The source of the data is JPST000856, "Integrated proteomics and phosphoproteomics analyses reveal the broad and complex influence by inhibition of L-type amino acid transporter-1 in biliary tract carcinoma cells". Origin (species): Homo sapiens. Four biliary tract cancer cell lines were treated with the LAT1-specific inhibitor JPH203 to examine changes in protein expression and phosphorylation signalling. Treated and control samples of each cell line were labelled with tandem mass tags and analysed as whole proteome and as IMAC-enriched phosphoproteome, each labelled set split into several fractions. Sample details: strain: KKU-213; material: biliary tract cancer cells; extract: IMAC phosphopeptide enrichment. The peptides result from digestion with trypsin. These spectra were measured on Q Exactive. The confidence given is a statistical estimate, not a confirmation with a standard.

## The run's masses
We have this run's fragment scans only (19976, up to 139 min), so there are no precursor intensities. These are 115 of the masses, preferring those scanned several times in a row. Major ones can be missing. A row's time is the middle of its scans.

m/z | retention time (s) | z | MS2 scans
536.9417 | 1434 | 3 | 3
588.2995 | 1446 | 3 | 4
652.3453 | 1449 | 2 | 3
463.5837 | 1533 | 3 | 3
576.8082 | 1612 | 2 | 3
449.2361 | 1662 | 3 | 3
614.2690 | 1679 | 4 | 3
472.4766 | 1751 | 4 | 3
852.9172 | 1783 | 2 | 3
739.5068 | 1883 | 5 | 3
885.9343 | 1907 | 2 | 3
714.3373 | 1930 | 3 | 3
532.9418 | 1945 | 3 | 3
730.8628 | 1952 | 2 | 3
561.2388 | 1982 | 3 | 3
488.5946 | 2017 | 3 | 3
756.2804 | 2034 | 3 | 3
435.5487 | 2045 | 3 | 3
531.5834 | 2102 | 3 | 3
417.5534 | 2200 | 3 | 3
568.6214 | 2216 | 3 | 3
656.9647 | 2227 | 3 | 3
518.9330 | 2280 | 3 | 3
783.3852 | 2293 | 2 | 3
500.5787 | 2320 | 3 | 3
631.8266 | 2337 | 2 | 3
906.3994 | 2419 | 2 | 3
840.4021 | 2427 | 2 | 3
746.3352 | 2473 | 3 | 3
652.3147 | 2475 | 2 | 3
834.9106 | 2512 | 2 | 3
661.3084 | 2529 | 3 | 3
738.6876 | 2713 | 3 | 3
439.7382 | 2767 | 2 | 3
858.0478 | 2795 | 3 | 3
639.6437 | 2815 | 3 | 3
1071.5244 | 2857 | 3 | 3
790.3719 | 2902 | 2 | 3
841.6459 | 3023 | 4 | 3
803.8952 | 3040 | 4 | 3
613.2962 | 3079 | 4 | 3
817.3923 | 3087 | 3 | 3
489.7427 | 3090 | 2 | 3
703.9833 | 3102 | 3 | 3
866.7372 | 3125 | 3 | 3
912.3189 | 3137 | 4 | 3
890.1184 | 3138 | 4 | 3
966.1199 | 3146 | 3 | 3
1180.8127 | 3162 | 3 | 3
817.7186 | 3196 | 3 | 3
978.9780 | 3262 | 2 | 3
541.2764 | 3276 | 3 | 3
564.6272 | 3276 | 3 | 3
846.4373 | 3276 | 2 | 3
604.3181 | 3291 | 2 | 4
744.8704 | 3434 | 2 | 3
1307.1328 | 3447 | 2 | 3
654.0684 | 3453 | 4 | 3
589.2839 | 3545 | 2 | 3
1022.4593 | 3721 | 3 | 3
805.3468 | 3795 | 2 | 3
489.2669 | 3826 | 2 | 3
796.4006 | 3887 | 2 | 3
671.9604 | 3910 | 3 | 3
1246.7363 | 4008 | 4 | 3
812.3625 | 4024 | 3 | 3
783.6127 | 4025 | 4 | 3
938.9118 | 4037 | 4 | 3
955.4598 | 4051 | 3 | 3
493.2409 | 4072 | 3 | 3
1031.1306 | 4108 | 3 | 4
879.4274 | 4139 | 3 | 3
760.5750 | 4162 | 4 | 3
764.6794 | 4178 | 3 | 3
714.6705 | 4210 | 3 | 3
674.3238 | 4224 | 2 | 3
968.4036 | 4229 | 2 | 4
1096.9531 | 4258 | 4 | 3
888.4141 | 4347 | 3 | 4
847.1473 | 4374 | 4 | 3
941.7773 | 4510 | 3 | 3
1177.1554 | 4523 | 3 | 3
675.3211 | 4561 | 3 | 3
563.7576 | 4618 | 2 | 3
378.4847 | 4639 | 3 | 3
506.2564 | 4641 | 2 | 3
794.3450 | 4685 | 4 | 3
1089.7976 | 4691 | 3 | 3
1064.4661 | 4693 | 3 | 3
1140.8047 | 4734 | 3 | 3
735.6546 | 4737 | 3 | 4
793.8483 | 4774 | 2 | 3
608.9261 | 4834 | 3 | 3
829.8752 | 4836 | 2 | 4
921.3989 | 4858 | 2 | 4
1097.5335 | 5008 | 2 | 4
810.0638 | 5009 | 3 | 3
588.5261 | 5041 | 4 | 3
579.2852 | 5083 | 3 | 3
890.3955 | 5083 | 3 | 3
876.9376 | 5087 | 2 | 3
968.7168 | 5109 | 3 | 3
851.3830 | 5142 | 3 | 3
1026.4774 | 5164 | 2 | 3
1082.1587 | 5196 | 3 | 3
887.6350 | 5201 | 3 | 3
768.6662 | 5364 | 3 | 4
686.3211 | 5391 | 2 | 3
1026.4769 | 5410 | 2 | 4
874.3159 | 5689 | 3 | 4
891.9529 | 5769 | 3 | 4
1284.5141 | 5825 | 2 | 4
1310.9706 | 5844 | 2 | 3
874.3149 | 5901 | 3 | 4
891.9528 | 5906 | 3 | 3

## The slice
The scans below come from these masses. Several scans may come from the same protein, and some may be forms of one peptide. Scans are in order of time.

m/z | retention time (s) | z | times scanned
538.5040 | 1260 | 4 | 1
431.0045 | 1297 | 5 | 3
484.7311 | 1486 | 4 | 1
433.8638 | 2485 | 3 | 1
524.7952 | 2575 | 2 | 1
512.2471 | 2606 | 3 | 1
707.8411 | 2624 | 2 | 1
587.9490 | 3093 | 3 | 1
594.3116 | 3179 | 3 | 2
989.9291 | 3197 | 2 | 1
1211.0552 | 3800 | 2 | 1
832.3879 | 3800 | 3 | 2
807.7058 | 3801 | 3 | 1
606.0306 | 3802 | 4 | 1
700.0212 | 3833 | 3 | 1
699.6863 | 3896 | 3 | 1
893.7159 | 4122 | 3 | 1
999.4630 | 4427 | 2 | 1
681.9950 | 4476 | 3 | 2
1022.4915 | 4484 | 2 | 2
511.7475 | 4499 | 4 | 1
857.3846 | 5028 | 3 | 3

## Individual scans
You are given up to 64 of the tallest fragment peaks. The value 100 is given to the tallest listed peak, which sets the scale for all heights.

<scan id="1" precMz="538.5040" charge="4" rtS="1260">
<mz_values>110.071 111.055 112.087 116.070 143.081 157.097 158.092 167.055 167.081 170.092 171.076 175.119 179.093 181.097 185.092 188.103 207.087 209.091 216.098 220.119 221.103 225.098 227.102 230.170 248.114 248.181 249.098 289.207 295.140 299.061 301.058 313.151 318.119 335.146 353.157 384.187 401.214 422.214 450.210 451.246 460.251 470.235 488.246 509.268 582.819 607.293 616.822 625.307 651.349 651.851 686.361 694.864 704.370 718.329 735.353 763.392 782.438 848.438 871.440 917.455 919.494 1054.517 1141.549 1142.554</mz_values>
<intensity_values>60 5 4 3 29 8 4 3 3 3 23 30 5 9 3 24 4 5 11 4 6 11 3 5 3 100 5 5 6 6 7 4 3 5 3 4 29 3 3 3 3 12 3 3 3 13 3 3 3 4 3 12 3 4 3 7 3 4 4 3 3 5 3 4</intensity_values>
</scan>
Ions assigned: 110.07 [imm. H]; 112.09 [imm. R-NH3]; 158.09 [y1-NH3]; 175.12 [y1]; 230.17 [cleaved tag]; 295.14 [internal PSQ-H2O]; 313.15 [internal PSQ]; 335.15 [internal SQH-H2O]; 353.16 [internal SQH]; 384.19 [y3-NH3]; 401.21 [y3]; 450.21 [internal PSQH]; 470.24 [y4-H3PO4]; 607.29 [y5-H3PO4]; 735.35 [y6-H3PO4]; 848.44 [y7-H3PO4]
Match: (tmt)-NTPSQHSHSIQHS(ph)PER (probable)

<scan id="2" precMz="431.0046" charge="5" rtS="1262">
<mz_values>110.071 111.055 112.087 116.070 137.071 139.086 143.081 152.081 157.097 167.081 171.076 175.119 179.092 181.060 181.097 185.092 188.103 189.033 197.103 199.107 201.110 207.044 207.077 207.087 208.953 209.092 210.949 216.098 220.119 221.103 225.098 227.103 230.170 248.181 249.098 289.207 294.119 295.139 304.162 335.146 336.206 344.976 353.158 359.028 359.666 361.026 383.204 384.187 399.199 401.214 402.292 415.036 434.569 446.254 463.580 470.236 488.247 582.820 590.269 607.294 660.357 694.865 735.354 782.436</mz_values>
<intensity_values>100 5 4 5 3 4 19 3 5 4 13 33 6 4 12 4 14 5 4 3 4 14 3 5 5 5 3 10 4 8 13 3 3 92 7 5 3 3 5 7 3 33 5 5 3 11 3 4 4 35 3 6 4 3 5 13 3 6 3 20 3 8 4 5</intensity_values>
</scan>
Ions assigned: 110.07 [imm. H]; 112.09 [imm. R-NH3]; 175.12 [y1]; 201.11 [y3++]; 230.17 [cleaved tag]; 304.16 [y2]; 335.15 [internal SQH-H2O]; 353.16 [internal SQH]; 383.20 [y3-H2O]; 384.19 [y3-NH3]; 401.21 [y3]; 470.24 [y4-H3PO4]; 607.29 [y5-H3PO4]; 735.35 [y6-H3PO4]
Match: (tmt)-NTPSQHSHSIQHS(ph)PER (probable)

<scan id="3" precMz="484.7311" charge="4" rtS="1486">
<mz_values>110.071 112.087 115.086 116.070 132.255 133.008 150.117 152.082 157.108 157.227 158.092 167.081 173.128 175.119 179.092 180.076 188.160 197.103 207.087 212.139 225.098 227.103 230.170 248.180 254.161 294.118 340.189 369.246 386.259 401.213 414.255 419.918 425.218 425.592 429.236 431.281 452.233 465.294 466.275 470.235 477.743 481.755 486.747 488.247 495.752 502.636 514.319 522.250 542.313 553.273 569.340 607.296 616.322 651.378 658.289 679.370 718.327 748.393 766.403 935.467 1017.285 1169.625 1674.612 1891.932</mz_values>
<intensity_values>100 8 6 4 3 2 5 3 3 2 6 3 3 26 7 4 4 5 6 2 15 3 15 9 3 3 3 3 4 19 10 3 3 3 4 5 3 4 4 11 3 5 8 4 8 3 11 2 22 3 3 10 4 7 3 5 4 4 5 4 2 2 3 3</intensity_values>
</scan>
Ions assigned: 110.07 [imm. H]; 112.09 [imm. R-NH3]; 157.11 [y1-H2O]; 158.09 [y1-NH3]; 175.12 [y1]; 197.10 [internal HS-CO]; 207.09 [internal HS-H2O]; 225.10 [internal HS]; 227.10 [internal PE]; 230.17 [cleaved tag]; 340.19 [b4++]; 386.26 [a2]; 401.21 [y3]; 414.26 [b2]; 452.23 [b6++]; 470.24 [y4-H3PO4]; 486.75 [b7-H2O++]; 495.75 [b7++]; 514.32 [a3]; 542.31 [b3]; 607.30 [y5-H3PO4]; 616.32 [b9++]; 651.38 [a4]; 679.37 [b4]; 748.39 [b5-H2O]; 766.40 [b5]; 935.47 [y8-H3PO4]
Match: (tmt)-PSQHSHSIQHS(ph)PER (secure)

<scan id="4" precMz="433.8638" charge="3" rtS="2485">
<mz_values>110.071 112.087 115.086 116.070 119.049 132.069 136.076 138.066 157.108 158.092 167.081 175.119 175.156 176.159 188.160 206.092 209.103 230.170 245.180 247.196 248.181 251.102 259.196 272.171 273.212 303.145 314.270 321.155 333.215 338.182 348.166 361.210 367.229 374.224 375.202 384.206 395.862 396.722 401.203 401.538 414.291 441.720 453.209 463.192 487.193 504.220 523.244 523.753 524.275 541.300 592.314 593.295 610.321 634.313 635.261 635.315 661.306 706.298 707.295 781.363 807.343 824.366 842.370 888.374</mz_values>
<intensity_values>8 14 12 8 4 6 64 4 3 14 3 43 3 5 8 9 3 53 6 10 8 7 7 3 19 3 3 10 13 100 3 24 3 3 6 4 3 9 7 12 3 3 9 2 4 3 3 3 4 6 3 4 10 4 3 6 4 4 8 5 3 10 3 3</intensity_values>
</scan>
Ions assigned: 112.09 [imm. R-NH3]; 136.08 [imm. Y]; 157.11 [y1-H2O]; 158.09 [y1-NH3]; 175.12 [y1]; 230.17 [cleaved tag]; 321.16 [y2-NH3]; 333.22 [a1]; 338.18 [y2]; 361.21 [b1]; 375.20 [b4-H3PO4++]; 401.20 [prec-H3PO4+++]; 453.21 [y3]; 524.28 [b2]; 593.30 [b3-H3PO4]
Match: (tmt)-MYS(ph)RDYR (secure)

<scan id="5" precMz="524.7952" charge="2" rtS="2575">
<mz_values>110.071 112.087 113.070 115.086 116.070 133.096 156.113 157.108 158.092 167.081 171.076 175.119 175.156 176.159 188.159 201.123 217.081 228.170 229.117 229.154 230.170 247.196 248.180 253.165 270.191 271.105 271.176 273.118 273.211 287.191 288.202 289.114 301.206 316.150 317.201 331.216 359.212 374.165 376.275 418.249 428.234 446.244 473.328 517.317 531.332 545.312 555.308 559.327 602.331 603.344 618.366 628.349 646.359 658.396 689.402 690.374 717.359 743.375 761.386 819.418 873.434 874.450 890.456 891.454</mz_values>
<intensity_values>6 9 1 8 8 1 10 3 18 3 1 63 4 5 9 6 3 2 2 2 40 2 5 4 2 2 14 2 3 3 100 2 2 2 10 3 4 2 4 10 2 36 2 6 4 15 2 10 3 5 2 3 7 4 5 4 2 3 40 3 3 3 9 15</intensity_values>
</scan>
Ions assigned: 112.09 [imm. R-NH3]; 157.11 [y1-H2O]; 158.09 [y1-NH3]; 175.12 [y1]; 201.12 [internal VT]; 217.08 [internal TD]; 229.12 [internal EV]; 230.17 [cleaved tag]; 270.19 [y2-H2O]; 271.18 [y2-NH3]; 288.20 [y2]; 316.15 [internal VTD]; 317.20 [b1]; 418.25 [a2]; 428.23 [b2-H2O]; 446.24 [b2]; 517.32 [a3]; 545.31 [b3]; 603.34 [y5]; 618.37 [a4]; 628.35 [b4-H2O]; 646.36 [b4]; 743.38 [b5-H2O]; 761.39 [b5]
Match: (tmt)-SEVTDLR (favoured)

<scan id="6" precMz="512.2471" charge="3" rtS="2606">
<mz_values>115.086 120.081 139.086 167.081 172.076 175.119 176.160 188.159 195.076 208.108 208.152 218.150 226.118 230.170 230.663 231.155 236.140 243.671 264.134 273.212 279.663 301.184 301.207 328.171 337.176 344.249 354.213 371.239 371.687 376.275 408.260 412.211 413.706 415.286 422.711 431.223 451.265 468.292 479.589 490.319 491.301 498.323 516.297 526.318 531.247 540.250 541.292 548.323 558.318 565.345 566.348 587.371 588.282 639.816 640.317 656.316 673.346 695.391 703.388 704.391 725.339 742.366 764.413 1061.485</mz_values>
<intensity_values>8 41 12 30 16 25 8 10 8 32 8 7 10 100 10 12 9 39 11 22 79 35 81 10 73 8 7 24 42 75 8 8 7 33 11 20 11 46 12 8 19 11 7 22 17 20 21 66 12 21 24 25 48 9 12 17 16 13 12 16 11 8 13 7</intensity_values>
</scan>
Ions assigned: 120.08 [imm. F]; 230.17 [cleaved tag]; 279.66 [b3++]; 328.17 [b4-H2O++]; 337.18 [b4++]; 371.69 [b5-H3PO4++]; 376.28 [y1]; 479.59 [prec-H3PO4+++]; 491.30 [y2]; 531.25 [b8-H3PO4++]; 541.29 [b3-NH3]; 548.32 [y3]; 558.32 [b3]; 656.32 [b4-NH3]; 673.35 [b4]; 695.39 [y4]; 742.37 [b5-H3PO4]; 764.41 [y5-H3PO4]; 1061.49 [b8-H3PO4]
Match: (tmt)-RGDDS(ph)FGDK(tmt) (secure)

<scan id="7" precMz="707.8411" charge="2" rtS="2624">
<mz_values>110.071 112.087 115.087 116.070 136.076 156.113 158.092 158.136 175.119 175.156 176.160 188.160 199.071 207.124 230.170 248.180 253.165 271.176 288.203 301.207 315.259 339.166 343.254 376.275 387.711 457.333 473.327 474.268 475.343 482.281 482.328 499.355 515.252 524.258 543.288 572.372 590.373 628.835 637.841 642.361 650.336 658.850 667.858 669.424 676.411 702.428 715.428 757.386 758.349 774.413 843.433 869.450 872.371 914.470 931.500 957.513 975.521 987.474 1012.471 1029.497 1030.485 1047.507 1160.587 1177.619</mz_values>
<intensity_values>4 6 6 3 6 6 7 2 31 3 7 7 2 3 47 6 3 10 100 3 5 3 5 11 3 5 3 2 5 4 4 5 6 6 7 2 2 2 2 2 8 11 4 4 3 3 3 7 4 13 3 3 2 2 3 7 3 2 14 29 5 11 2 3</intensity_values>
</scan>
Ions assigned: 112.09 [imm. R-NH3]; 158.09 [y1-NH3]; 175.12 [y1]; 230.17 [cleaved tag]; 271.18 [y2-NH3]; 288.20 [y2]; 315.26 [a1]; 343.25 [b1]; 387.71 [b4++]; 474.27 [y4]; 482.33 [b2-NH3]; 499.36 [b2]; 515.25 [b7-H3PO4++]; 543.29 [y5-H3PO4]; 642.36 [b3-NH3]; 658.85 [prec-H3PO4++]; 757.39 [b4-NH3]; 774.41 [b4]; 843.43 [b5-H3PO4]; 914.47 [b6-H3PO4]; 1029.50 [b7-H3PO4]
Match: (tmt)-LRC(cam)DS(ph)ADLR (secure)

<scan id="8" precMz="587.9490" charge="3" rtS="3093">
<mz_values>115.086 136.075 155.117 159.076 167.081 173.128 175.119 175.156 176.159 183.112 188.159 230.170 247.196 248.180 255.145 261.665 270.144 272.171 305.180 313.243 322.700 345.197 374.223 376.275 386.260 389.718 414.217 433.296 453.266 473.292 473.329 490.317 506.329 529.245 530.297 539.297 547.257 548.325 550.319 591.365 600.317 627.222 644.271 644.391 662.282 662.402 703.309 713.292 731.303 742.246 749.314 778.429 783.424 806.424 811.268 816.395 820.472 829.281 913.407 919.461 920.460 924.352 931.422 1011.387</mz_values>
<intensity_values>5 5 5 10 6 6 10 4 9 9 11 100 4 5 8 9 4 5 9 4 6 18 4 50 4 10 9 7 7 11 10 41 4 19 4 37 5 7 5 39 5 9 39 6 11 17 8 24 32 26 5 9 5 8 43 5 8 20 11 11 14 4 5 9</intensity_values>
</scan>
Ions assigned: 159.08 [internal SA]; 230.17 [cleaved tag]; 322.70 [y4-H2O++]; 345.20 [b1]; 376.28 [y1]; 414.22 [b2-H3PO4]; 473.29 [y2-NH3]; 490.32 [y2]; 529.25 [b3-H3PO4]; 591.37 [y3]; 627.22 [b3]; 644.27 [b4-H3PO4]; 644.39 [y4-H2O]; 662.40 [y4]; 731.30 [b5-H3PO4]; 742.25 [b4]; 811.27 [b5-H2O]; 820.47 [y6]; 829.28 [b5]; 924.35 [b6-H2O]; 931.42 [b7-H3PO4]; 1011.39 [b7-H2O]
Match: (tmt)-DS(ph)DDSISAATNK(tmt) (secure)

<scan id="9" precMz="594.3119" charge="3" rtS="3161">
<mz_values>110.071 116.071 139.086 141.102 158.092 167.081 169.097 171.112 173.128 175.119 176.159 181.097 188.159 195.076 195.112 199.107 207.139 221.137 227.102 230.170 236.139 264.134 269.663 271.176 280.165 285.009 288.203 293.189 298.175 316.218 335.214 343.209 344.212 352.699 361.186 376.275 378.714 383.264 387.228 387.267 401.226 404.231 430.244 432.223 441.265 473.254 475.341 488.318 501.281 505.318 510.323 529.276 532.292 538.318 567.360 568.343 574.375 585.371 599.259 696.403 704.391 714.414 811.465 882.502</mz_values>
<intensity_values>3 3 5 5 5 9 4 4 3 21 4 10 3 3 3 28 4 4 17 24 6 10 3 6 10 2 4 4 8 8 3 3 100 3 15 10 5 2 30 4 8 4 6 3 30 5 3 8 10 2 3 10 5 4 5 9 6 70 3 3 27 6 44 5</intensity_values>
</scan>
Ions assigned: 141.10 [internal PA-CO]; 158.09 [y1-NH3]; 169.10 [internal PA]; 171.11 [internal PT-CO]; 175.12 [y1]; 181.10 [internal PT-H2O]; 195.11 [internal PP]; 199.11 [internal PT]; 227.10 [internal PE]; 230.17 [cleaved tag]; 271.18 [y2-NH3]; 280.17 [internal PTV-H2O]; 288.20 [y2]; 293.19 [y5++]; 298.18 [internal PTV]; 316.22 [a1]; 344.21 [b1]; 387.27 [y3]; 441.27 [b2]; 488.32 [y4]; 510.32 [a3]; 538.32 [b3]; 567.36 [y5-H2O]; 568.34 [y5-NH3]; 585.37 [y5]; 696.40 [y6-H2O]; 704.39 [b5-H3PO4]; 714.41 [y6]; 811.47 [y7]; 882.50 [y8]
Match: (tmt)-NPPPS(ph)PAPEPTVIR (secure)

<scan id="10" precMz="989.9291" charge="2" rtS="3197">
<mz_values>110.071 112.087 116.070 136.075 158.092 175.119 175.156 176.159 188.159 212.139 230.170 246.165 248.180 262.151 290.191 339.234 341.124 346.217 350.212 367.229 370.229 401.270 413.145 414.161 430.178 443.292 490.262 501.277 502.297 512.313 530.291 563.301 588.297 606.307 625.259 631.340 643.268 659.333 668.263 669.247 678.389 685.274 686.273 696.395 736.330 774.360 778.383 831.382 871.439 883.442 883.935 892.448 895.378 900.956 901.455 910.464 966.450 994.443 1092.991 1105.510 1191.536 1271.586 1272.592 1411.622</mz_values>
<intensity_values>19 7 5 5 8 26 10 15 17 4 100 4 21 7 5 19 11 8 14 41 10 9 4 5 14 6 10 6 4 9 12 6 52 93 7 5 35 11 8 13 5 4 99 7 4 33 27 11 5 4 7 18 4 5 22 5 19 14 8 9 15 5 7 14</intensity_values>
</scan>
Ions assigned: 112.09 [imm. R-NH3]; 158.09 [y1-NH3]; 175.12 [y1]; 230.17 [cleaved tag]; 443.29 [b2]; 512.31 [b3-H3PO4]; 895.38 [y8]; 1105.51 [y10]; 1271.59 [y12-H3PO4]; 1272.59 [y12-H3PO4 isotope]
Match: (tmt)-GRS(ph)PS(ph)PIGVGSEMC(cam)R (favoured); alternatively (tmt)-GRS(ph)PSPIGVGS(ph)EMC(cam)R (outside chance)

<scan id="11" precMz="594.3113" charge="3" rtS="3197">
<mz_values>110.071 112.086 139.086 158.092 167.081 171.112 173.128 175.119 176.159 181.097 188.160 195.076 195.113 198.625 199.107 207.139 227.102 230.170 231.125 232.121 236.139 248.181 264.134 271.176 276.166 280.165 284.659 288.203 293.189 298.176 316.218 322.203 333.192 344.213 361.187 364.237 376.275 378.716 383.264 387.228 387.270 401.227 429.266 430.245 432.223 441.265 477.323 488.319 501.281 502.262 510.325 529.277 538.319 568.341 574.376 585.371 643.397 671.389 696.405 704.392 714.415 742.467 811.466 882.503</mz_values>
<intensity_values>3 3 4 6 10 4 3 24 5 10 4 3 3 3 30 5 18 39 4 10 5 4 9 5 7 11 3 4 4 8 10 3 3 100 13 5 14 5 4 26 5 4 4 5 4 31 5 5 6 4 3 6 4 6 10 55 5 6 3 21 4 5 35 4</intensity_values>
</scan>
The same precursor as scan 9. Recurring here: that scan's y2, y3, y4, y5, y5++, y6, y7 and y8.
Ions assigned: 112.09 [imm. R-NH3]; 158.09 [y1-NH3]; 171.11 [internal PT-CO]; 175.12 [y1]; 181.10 [internal PT-H2O]; 195.11 [internal PP]; 199.11 [internal PT]; 227.10 [internal PE]; 230.17 [cleaved tag]; 271.18 [y2-NH3]; 280.17 [internal PTV-H2O]; 288.20 [y2]; 293.19 [y5++]; 298.18 [internal PTV]; 316.22 [a1]; 344.21 [b1]; 387.27 [y3]; 441.27 [b2]; 488.32 [y4]; 510.33 [a3]; 538.32 [b3]; 568.34 [y5-NH3]; 585.37 [y5]; 696.41 [y6-H2O]; 704.39 [b5-H3PO4]; 714.42 [y6]; 811.47 [y7]; 882.50 [y8]
Match: (tmt)-NPPPS(ph)PAPEPTVIR (secure)

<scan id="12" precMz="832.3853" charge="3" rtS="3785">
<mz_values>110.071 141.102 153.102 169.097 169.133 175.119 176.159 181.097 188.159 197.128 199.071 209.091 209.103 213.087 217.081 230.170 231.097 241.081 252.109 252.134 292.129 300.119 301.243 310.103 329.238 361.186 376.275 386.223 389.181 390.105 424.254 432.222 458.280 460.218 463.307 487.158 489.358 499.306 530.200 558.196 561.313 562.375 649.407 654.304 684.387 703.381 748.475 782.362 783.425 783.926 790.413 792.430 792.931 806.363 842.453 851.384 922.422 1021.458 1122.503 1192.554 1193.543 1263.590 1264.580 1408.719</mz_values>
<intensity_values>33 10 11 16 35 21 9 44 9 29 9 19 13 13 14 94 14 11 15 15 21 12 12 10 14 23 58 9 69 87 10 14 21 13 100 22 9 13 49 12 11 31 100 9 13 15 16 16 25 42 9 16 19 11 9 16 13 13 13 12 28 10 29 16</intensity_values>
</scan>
Ions assigned: none
Match: unknown

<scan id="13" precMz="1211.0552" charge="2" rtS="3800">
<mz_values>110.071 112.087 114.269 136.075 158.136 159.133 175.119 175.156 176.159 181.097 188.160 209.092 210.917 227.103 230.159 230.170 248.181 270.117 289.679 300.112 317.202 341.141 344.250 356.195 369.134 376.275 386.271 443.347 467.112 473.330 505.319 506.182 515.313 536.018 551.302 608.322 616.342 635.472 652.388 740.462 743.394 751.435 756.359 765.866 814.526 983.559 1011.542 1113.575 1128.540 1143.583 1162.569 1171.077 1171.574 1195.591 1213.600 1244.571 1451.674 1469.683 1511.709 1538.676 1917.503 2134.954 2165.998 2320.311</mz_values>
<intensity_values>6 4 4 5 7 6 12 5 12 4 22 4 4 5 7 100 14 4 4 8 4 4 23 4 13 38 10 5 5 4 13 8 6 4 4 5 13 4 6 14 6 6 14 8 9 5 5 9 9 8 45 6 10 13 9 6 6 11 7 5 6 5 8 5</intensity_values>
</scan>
Ions assigned: 112.09 [imm. R-NH3]; 230.17 [cleaved tag]; 376.28 [y1]; 386.27 [b1]; 505.32 [y2]; 515.31 [b2]; 652.39 [y3]; 751.44 [b5-NH3]; 1011.54 [b8]; 1128.54 [y7]; 1195.59 [b10-H3PO4]
Match: (tmt)-REGPVGGES(ph)DSEEMFEK(tmt) (favoured); alternatively (tmt)-REGPVGGESDS(ph)EEMFEK(tmt) (outside chance)

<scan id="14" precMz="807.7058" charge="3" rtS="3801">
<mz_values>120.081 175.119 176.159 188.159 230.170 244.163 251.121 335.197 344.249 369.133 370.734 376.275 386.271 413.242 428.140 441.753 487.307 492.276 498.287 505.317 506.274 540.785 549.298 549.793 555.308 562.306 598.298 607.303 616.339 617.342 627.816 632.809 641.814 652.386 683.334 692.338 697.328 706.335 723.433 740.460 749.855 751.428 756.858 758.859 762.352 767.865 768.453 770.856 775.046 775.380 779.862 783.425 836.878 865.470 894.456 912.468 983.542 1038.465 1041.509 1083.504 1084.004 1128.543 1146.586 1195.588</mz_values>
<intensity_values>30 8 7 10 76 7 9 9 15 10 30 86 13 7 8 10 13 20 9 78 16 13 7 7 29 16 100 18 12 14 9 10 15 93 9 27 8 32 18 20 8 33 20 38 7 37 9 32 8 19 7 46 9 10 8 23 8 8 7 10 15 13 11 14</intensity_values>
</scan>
Ions assigned: 120.08 [imm. F]; 230.17 [cleaved tag]; 335.20 [b4++]; 376.28 [y1]; 386.27 [b1]; 413.24 [b6++]; 441.75 [b7++]; 487.31 [y2-H2O]; 498.29 [b2-NH3]; 505.32 [y2]; 506.27 [b8++]; 540.79 [b9-H3PO4++]; 555.31 [b3-NH3]; 598.30 [b10-H3PO4++]; 641.81 [b11-H3PO4++]; 652.39 [y3]; 706.34 [b12-H3PO4++]; 740.46 [a5]; 751.43 [b5-NH3]; 768.45 [b5]; 770.86 [b13-H3PO4++]; 775.05 [prec-H3PO4+++]; 775.38 [prec-H3PO4+++ isotope]; 783.43 [y4]; 865.47 [b7-NH3]; 894.46 [y5-H2O]; 912.47 [y5]; 1041.51 [y6]; 1128.54 [y7]; 1195.59 [b10-H3PO4]
Match: (tmt)-REGPVGGES(ph)DSEEMFEK(tmt) (secure)

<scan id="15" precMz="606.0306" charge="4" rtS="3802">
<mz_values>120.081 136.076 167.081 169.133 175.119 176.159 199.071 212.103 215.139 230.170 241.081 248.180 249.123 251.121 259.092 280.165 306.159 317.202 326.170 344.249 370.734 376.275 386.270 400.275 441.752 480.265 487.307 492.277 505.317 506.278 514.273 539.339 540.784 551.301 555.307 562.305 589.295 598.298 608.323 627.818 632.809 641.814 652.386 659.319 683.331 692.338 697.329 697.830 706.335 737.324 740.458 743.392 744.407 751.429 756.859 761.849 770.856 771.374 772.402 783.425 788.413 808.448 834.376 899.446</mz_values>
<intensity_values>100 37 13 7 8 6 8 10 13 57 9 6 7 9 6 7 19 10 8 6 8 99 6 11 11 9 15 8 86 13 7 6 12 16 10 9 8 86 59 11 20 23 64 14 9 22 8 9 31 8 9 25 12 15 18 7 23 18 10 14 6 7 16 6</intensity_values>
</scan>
Same neutral mass as scan 14, at another charge and at about the same time. Recurring here: that scan's b1, b7++, b8++, y1, y2, y3 and y4.
Ions assigned: 120.08 [imm. F]; 230.17 [cleaved tag]; 241.08 [internal EE-H2O]; 259.09 [internal EE]; 376.28 [y1]; 386.27 [b1]; 441.75 [b7++]; 487.31 [y2-H2O]; 505.32 [y2]; 506.28 [b8++]; 540.78 [b9-H3PO4++]; 555.31 [b3-NH3]; 598.30 [b10-H3PO4++]; 641.81 [b11-H3PO4++]; 652.39 [y3]; 706.34 [b12-H3PO4++]; 751.43 [b5-NH3]; 770.86 [b13-H3PO4++]; 783.43 [y4]; 808.45 [b6-NH3]
Match: (tmt)-REGPVGGES(ph)DSEEMFEK(tmt) (secure)

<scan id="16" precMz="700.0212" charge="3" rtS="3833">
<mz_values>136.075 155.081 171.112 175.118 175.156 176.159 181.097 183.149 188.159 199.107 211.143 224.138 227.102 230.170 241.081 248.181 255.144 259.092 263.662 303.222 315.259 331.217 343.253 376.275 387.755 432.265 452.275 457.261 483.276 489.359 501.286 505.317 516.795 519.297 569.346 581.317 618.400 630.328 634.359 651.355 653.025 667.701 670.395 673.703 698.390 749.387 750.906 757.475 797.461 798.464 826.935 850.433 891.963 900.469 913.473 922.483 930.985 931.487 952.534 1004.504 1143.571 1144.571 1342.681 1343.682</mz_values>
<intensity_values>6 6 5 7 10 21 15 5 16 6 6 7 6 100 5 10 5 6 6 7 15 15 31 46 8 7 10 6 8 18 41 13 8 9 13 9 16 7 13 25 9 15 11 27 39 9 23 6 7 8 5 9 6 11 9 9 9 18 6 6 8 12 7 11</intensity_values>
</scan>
Ions assigned: 230.17 [cleaved tag]; 315.26 [a1]; 343.25 [b1]; 376.28 [y1]; 505.32 [y2]; 569.35 [b3]; 634.36 [y3]; 670.40 [a4]; 698.39 [b4]; 749.39 [y4]; 797.46 [b5]; 798.46 [b5 isotope]; 850.43 [y5]
Match: (tmt)-LPEEVAT(ph)PTTDEEK(tmt) as its M+1 isotope (probable)

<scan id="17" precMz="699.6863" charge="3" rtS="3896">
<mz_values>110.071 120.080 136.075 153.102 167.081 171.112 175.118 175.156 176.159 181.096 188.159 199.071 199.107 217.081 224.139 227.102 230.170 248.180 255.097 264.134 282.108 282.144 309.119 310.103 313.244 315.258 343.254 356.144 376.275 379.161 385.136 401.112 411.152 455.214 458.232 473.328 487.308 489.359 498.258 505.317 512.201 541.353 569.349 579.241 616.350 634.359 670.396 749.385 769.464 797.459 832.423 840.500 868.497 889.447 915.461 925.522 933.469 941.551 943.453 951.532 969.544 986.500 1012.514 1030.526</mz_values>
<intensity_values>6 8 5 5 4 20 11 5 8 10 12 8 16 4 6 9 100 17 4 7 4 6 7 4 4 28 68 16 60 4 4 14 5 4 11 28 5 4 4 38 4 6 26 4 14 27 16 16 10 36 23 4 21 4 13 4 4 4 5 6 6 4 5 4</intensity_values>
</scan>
Ions assigned: 171.11 [internal VA]; 181.10 [internal TP-H2O]; 199.11 [internal TP]; 227.10 [internal PE]; 230.17 [cleaved tag]; 315.26 [a1]; 343.25 [b1]; 356.14 [internal PEE]; 376.28 [y1]; 455.21 [internal PEEV]; 487.31 [y2-H2O]; 505.32 [y2]; 541.35 [a3]; 569.35 [b3]; 616.35 [y3-H2O]; 634.36 [y3]; 749.39 [y4]; 769.46 [a5]; 797.46 [b5]; 832.42 [y5-H3PO4]; 840.50 [a6]; 868.50 [b6]; 933.47 [y6-H3PO4]; 941.55 [a7]; 951.53 [b7-H2O]; 969.54 [b7]; 1030.53 [y7-H3PO4]
Match: (tmt)-LPEEVATPTT(ph)DEEK(tmt) (favoured); alternatively (tmt)-LPEEVATPT(ph)TDEEK(tmt) (outside chance)

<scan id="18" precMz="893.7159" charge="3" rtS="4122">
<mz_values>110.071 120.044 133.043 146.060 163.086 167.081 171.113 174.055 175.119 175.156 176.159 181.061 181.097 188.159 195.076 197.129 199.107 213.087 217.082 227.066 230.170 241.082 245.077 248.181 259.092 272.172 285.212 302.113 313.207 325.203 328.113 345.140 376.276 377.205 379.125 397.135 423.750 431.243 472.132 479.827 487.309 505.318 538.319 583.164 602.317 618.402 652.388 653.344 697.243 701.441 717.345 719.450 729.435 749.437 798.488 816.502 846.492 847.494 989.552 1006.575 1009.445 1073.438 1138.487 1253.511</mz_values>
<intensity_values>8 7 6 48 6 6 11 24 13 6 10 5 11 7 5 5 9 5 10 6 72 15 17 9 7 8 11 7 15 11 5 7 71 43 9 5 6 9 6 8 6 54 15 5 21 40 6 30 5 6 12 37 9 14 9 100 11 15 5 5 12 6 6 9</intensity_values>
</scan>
Ions assigned: none
Match: none found

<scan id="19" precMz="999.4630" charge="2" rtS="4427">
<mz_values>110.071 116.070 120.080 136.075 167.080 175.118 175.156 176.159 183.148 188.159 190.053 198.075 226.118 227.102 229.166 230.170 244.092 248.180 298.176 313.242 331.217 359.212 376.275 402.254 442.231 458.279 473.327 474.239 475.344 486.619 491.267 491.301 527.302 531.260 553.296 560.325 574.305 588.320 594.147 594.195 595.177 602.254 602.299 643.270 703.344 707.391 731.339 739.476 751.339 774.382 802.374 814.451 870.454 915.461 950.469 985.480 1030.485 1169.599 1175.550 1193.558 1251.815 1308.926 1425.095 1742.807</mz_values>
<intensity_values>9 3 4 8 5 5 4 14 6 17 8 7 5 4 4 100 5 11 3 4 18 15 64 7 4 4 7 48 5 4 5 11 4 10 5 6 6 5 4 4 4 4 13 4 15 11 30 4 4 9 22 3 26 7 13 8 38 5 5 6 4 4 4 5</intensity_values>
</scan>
Ions assigned: 120.08 [imm. F]; 136.08 [imm. Y]; 230.17 [cleaved tag]; 244.09 [internal DQ]; 331.22 [a1]; 359.21 [b1]; 376.28 [y1]; 442.23 [internal QEAL]; 474.24 [b2]; 491.30 [y2]; 560.33 [y3-H3PO4]; 574.31 [a3]; 602.30 [b3]; 703.34 [a4]; 707.39 [y4-H3PO4]; 731.34 [b4]; 774.38 [a5]; 802.37 [b5]; 870.45 [y5-H3PO4]; 915.46 [b6]; 950.47 [prec-H3PO4++]; 985.48 [y6-H3PO4]; 1030.49 [b7]; 1169.60 [y8-H3PO4]; 1193.56 [b8]
Match: (tmt)-EDQEALDYFS(ph)DK(tmt) (secure)

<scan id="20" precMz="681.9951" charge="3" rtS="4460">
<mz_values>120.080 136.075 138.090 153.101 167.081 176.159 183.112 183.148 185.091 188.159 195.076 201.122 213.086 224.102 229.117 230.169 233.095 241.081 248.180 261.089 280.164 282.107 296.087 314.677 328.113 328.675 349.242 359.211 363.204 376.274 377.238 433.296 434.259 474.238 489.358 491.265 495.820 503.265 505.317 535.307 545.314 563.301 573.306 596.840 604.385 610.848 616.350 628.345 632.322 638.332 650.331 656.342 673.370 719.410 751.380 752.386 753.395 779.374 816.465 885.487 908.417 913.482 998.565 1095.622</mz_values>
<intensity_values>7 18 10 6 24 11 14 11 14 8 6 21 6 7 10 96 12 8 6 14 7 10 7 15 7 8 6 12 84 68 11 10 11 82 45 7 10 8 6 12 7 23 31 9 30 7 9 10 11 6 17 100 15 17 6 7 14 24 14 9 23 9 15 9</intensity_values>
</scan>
Ions assigned: 230.17 [cleaved tag]; 328.11 [internal PDD]; 359.21 [b1]; 376.27 [y1]; 474.24 [b2]; 489.36 [y2]; 545.31 [a3]; 573.31 [b3]; 596.84 [y9-H3PO4++]; 604.39 [y3]; 656.34 [b4-H3PO4]; 719.41 [y4]; 753.40 [b5-H3PO4]; 816.47 [y5]; 885.49 [y6-H3PO4]; 998.57 [y7-H3PO4]; 1095.62 [y8-H3PO4]
Match: (tmt)-EDVT(ph)PPLS(ph)PDDLK(tmt) (secure)

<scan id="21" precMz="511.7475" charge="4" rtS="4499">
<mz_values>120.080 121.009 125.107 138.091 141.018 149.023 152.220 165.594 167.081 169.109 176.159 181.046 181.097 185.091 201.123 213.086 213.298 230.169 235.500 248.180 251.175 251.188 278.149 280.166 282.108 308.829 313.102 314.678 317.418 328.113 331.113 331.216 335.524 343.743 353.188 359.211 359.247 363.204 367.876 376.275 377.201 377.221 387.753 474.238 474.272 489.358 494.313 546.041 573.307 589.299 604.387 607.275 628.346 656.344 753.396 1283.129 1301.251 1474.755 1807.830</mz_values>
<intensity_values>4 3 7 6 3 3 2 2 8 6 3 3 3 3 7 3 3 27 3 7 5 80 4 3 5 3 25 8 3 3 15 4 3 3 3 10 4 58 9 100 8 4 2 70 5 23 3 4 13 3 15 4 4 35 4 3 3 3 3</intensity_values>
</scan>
The same neutral mass as scan 20, at another charge. Recurring here: that scan's b1, b2, b3, y1, y2 and y3.
Ions assigned: 185.09 [internal PD-CO]; 213.09 [internal PD]; 230.17 [cleaved tag]; 328.11 [internal PDD]; 331.22 [a1]; 359.21 [b1]; 359.25 [y1-NH3]; 376.28 [y1]; 474.24 [b2]; 489.36 [y2]; 573.31 [b3]; 604.39 [y3]; 656.34 [b4-H3PO4]; 753.40 [b5-H3PO4]
Match: (tmt)-EDVT(ph)PPLS(ph)PDDLK(tmt) (secure)

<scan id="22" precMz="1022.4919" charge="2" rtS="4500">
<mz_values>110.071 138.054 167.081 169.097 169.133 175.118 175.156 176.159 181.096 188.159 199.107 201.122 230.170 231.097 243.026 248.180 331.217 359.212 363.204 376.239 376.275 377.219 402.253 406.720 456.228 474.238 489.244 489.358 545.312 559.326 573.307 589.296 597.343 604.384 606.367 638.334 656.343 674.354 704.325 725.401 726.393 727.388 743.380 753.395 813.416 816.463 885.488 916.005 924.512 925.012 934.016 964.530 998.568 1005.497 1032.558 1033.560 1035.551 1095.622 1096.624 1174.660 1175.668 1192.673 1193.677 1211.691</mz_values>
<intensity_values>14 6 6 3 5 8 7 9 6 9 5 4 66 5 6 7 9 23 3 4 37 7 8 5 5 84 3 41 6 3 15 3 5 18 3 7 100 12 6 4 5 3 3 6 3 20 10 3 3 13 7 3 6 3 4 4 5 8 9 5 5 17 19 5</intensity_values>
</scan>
Same neutral mass as scan 20, at another charge. Shared peaks include scan 20's b1, b2, b3, y1, y2, y3 and y5.
Ions assigned: 230.17 [cleaved tag]; 331.22 [a1]; 359.21 [b1]; 376.28 [y1]; 456.23 [b2-H2O]; 474.24 [b2]; 489.36 [y2]; 545.31 [a3]; 573.31 [b3]; 604.38 [y3]; 656.34 [b4-H3PO4]; 753.40 [b5-H3PO4]; 816.46 [y5]; 885.49 [y6-H3PO4]; 998.57 [y7-H3PO4]; 1095.62 [y8-H3PO4]; 1096.62 [y8-H3PO4 isotope]; 1192.67 [y9-H3PO4]; 1193.68 [y9-H3PO4 isotope]
Match: (tmt)-EDVT(ph)PPLS(ph)PDDLK(tmt) (secure)

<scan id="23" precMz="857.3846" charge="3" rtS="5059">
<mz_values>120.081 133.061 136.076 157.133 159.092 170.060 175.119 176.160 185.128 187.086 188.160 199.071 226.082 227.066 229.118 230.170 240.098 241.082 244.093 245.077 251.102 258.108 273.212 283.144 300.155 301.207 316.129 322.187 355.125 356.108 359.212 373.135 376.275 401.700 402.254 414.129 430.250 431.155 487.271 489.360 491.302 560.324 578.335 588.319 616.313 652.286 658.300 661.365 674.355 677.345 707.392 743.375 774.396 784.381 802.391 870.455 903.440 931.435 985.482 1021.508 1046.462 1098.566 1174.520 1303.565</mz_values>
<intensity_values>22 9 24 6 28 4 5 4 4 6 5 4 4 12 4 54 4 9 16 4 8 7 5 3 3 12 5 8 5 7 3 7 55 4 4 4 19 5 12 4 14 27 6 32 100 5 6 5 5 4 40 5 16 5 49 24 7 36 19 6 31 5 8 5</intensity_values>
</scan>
Relative to scan 19, the neutral mass is about 572.22 Da heavier. Recurring here: scan 19's y1 and y2. Shifted by that mass: scan 19's b1 to 931.44 (b6 here), b2 to 1046.46 (b7 here), b3 to 1174.52 (b8 here), b4 to 1303.57 (b9 here).
Ions assigned: 120.08 [imm. F]; 136.08 [imm. Y]; 157.13 [internal AL-CO]; 159.09 [imm. W]; 185.13 [internal AL]; 227.07 [internal ED-H2O]; 229.12 [internal LD]; 230.17 [cleaved tag]; 240.10 [internal QE-H2O]; 244.09 [internal DQ]; 245.08 [internal ED]; 258.11 [internal QE]; 273.21 [a1]; 300.16 [internal ALD]; 301.21 [b1]; 316.13 [internal EW]; 355.13 [internal EDQ-H2O]; 373.14 [internal EDQ]; 376.28 [y1]; 402.25 [a2]; 430.25 [b2]; 431.16 [internal WED]; 487.27 [b3]; 491.30 [y2]; 560.32 [y3-H3PO4]; 588.32 [a4]; 616.31 [b4]; 658.30 [y3]; 707.39 [y4-H3PO4]; 774.40 [a5]; 784.38 [b5-H2O]; 802.39 [b5]; 870.46 [y5-H3PO4]; 903.44 [a6]; 931.44 [b6]; 985.48 [y6-H3PO4]; 1046.46 [b7]; 1098.57 [y7-H3PO4]; 1174.52 [b8]; 1303.57 [b9]
Match: (tmt)-AEGEWEDQEALDYFS(ph)DK(tmt) (secure)

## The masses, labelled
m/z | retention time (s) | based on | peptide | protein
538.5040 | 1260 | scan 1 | (tmt)-NTPSQHSHSIQHS(ph)PER | BCLAF1
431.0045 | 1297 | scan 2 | (tmt)-NTPSQHSHSIQHS(ph)PER | BCLAF1
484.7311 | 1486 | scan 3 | (tmt)-PSQHSHSIQHS(ph)PER | BCLAF1
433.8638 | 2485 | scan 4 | (tmt)-MYS(ph)RDYR | BCLAF1
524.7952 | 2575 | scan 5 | (tmt)-SEVTDLR (uncertain) | -
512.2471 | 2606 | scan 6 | (tmt)-RGDDS(ph)FGDK(tmt) | EIF4B
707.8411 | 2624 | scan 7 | (tmt)-LRC(cam)DS(ph)ADLR | BCLAF1
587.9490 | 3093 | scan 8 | (tmt)-DS(ph)DDSISAATNK(tmt) | MRE11
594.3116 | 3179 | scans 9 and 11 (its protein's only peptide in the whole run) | (tmt)-NPPPS(ph)PAPEPTVIR | NIPAL4 (rests on one peptide)
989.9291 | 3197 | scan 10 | (tmt)-GRS(ph)PS(ph)PIGVGSEMC(cam)R (site uncertain) | MTCL1
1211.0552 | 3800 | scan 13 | (tmt)-REGPVGGES(ph)DSEEMFEK(tmt) (site uncertain) | MTCL1
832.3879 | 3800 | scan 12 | no label | -
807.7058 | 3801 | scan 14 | (tmt)-REGPVGGES(ph)DSEEMFEK(tmt) | MTCL1
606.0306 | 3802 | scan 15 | (tmt)-REGPVGGES(ph)DSEEMFEK(tmt) | MTCL1
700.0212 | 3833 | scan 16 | (tmt)-LPEEVAT(ph)PTTDEEK(tmt) as its M+1 isotope | POLR1A
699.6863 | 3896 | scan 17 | (tmt)-LPEEVATPTT(ph)DEEK(tmt) (site uncertain) | POLR1A
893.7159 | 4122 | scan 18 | no label | -
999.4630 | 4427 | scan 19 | (tmt)-EDQEALDYFS(ph)DK(tmt) | BCLAF1
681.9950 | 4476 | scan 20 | (tmt)-EDVT(ph)PPLS(ph)PDDLK(tmt) | MTCL1
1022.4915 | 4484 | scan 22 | (tmt)-EDVT(ph)PPLS(ph)PDDLK(tmt) | MTCL1
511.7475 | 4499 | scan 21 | (tmt)-EDVT(ph)PPLS(ph)PDDLK(tmt) | MTCL1
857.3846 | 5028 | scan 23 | (tmt)-AEGEWEDQEALDYFS(ph)DK(tmt) | BCLAF1

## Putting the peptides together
- Scans 1, 2, 3, 4, 7, 19 and 23: 6 peptides of Bcl-2-associated transcription factor 1 (BCLAF1, Q9NYF8). These scans cover residues 52-58, 256-271, 371-387 and 686-694 of its 920 residues.
- Scans 10, 13, 14, 15, 20, 21 and 22: 3 peptides of Microtubule cross-linking factor 1 (MTCL1, Q9Y4B5). These scans cover residues 768-784, 1414-1426 and 1810-1824 of its 1905 residues.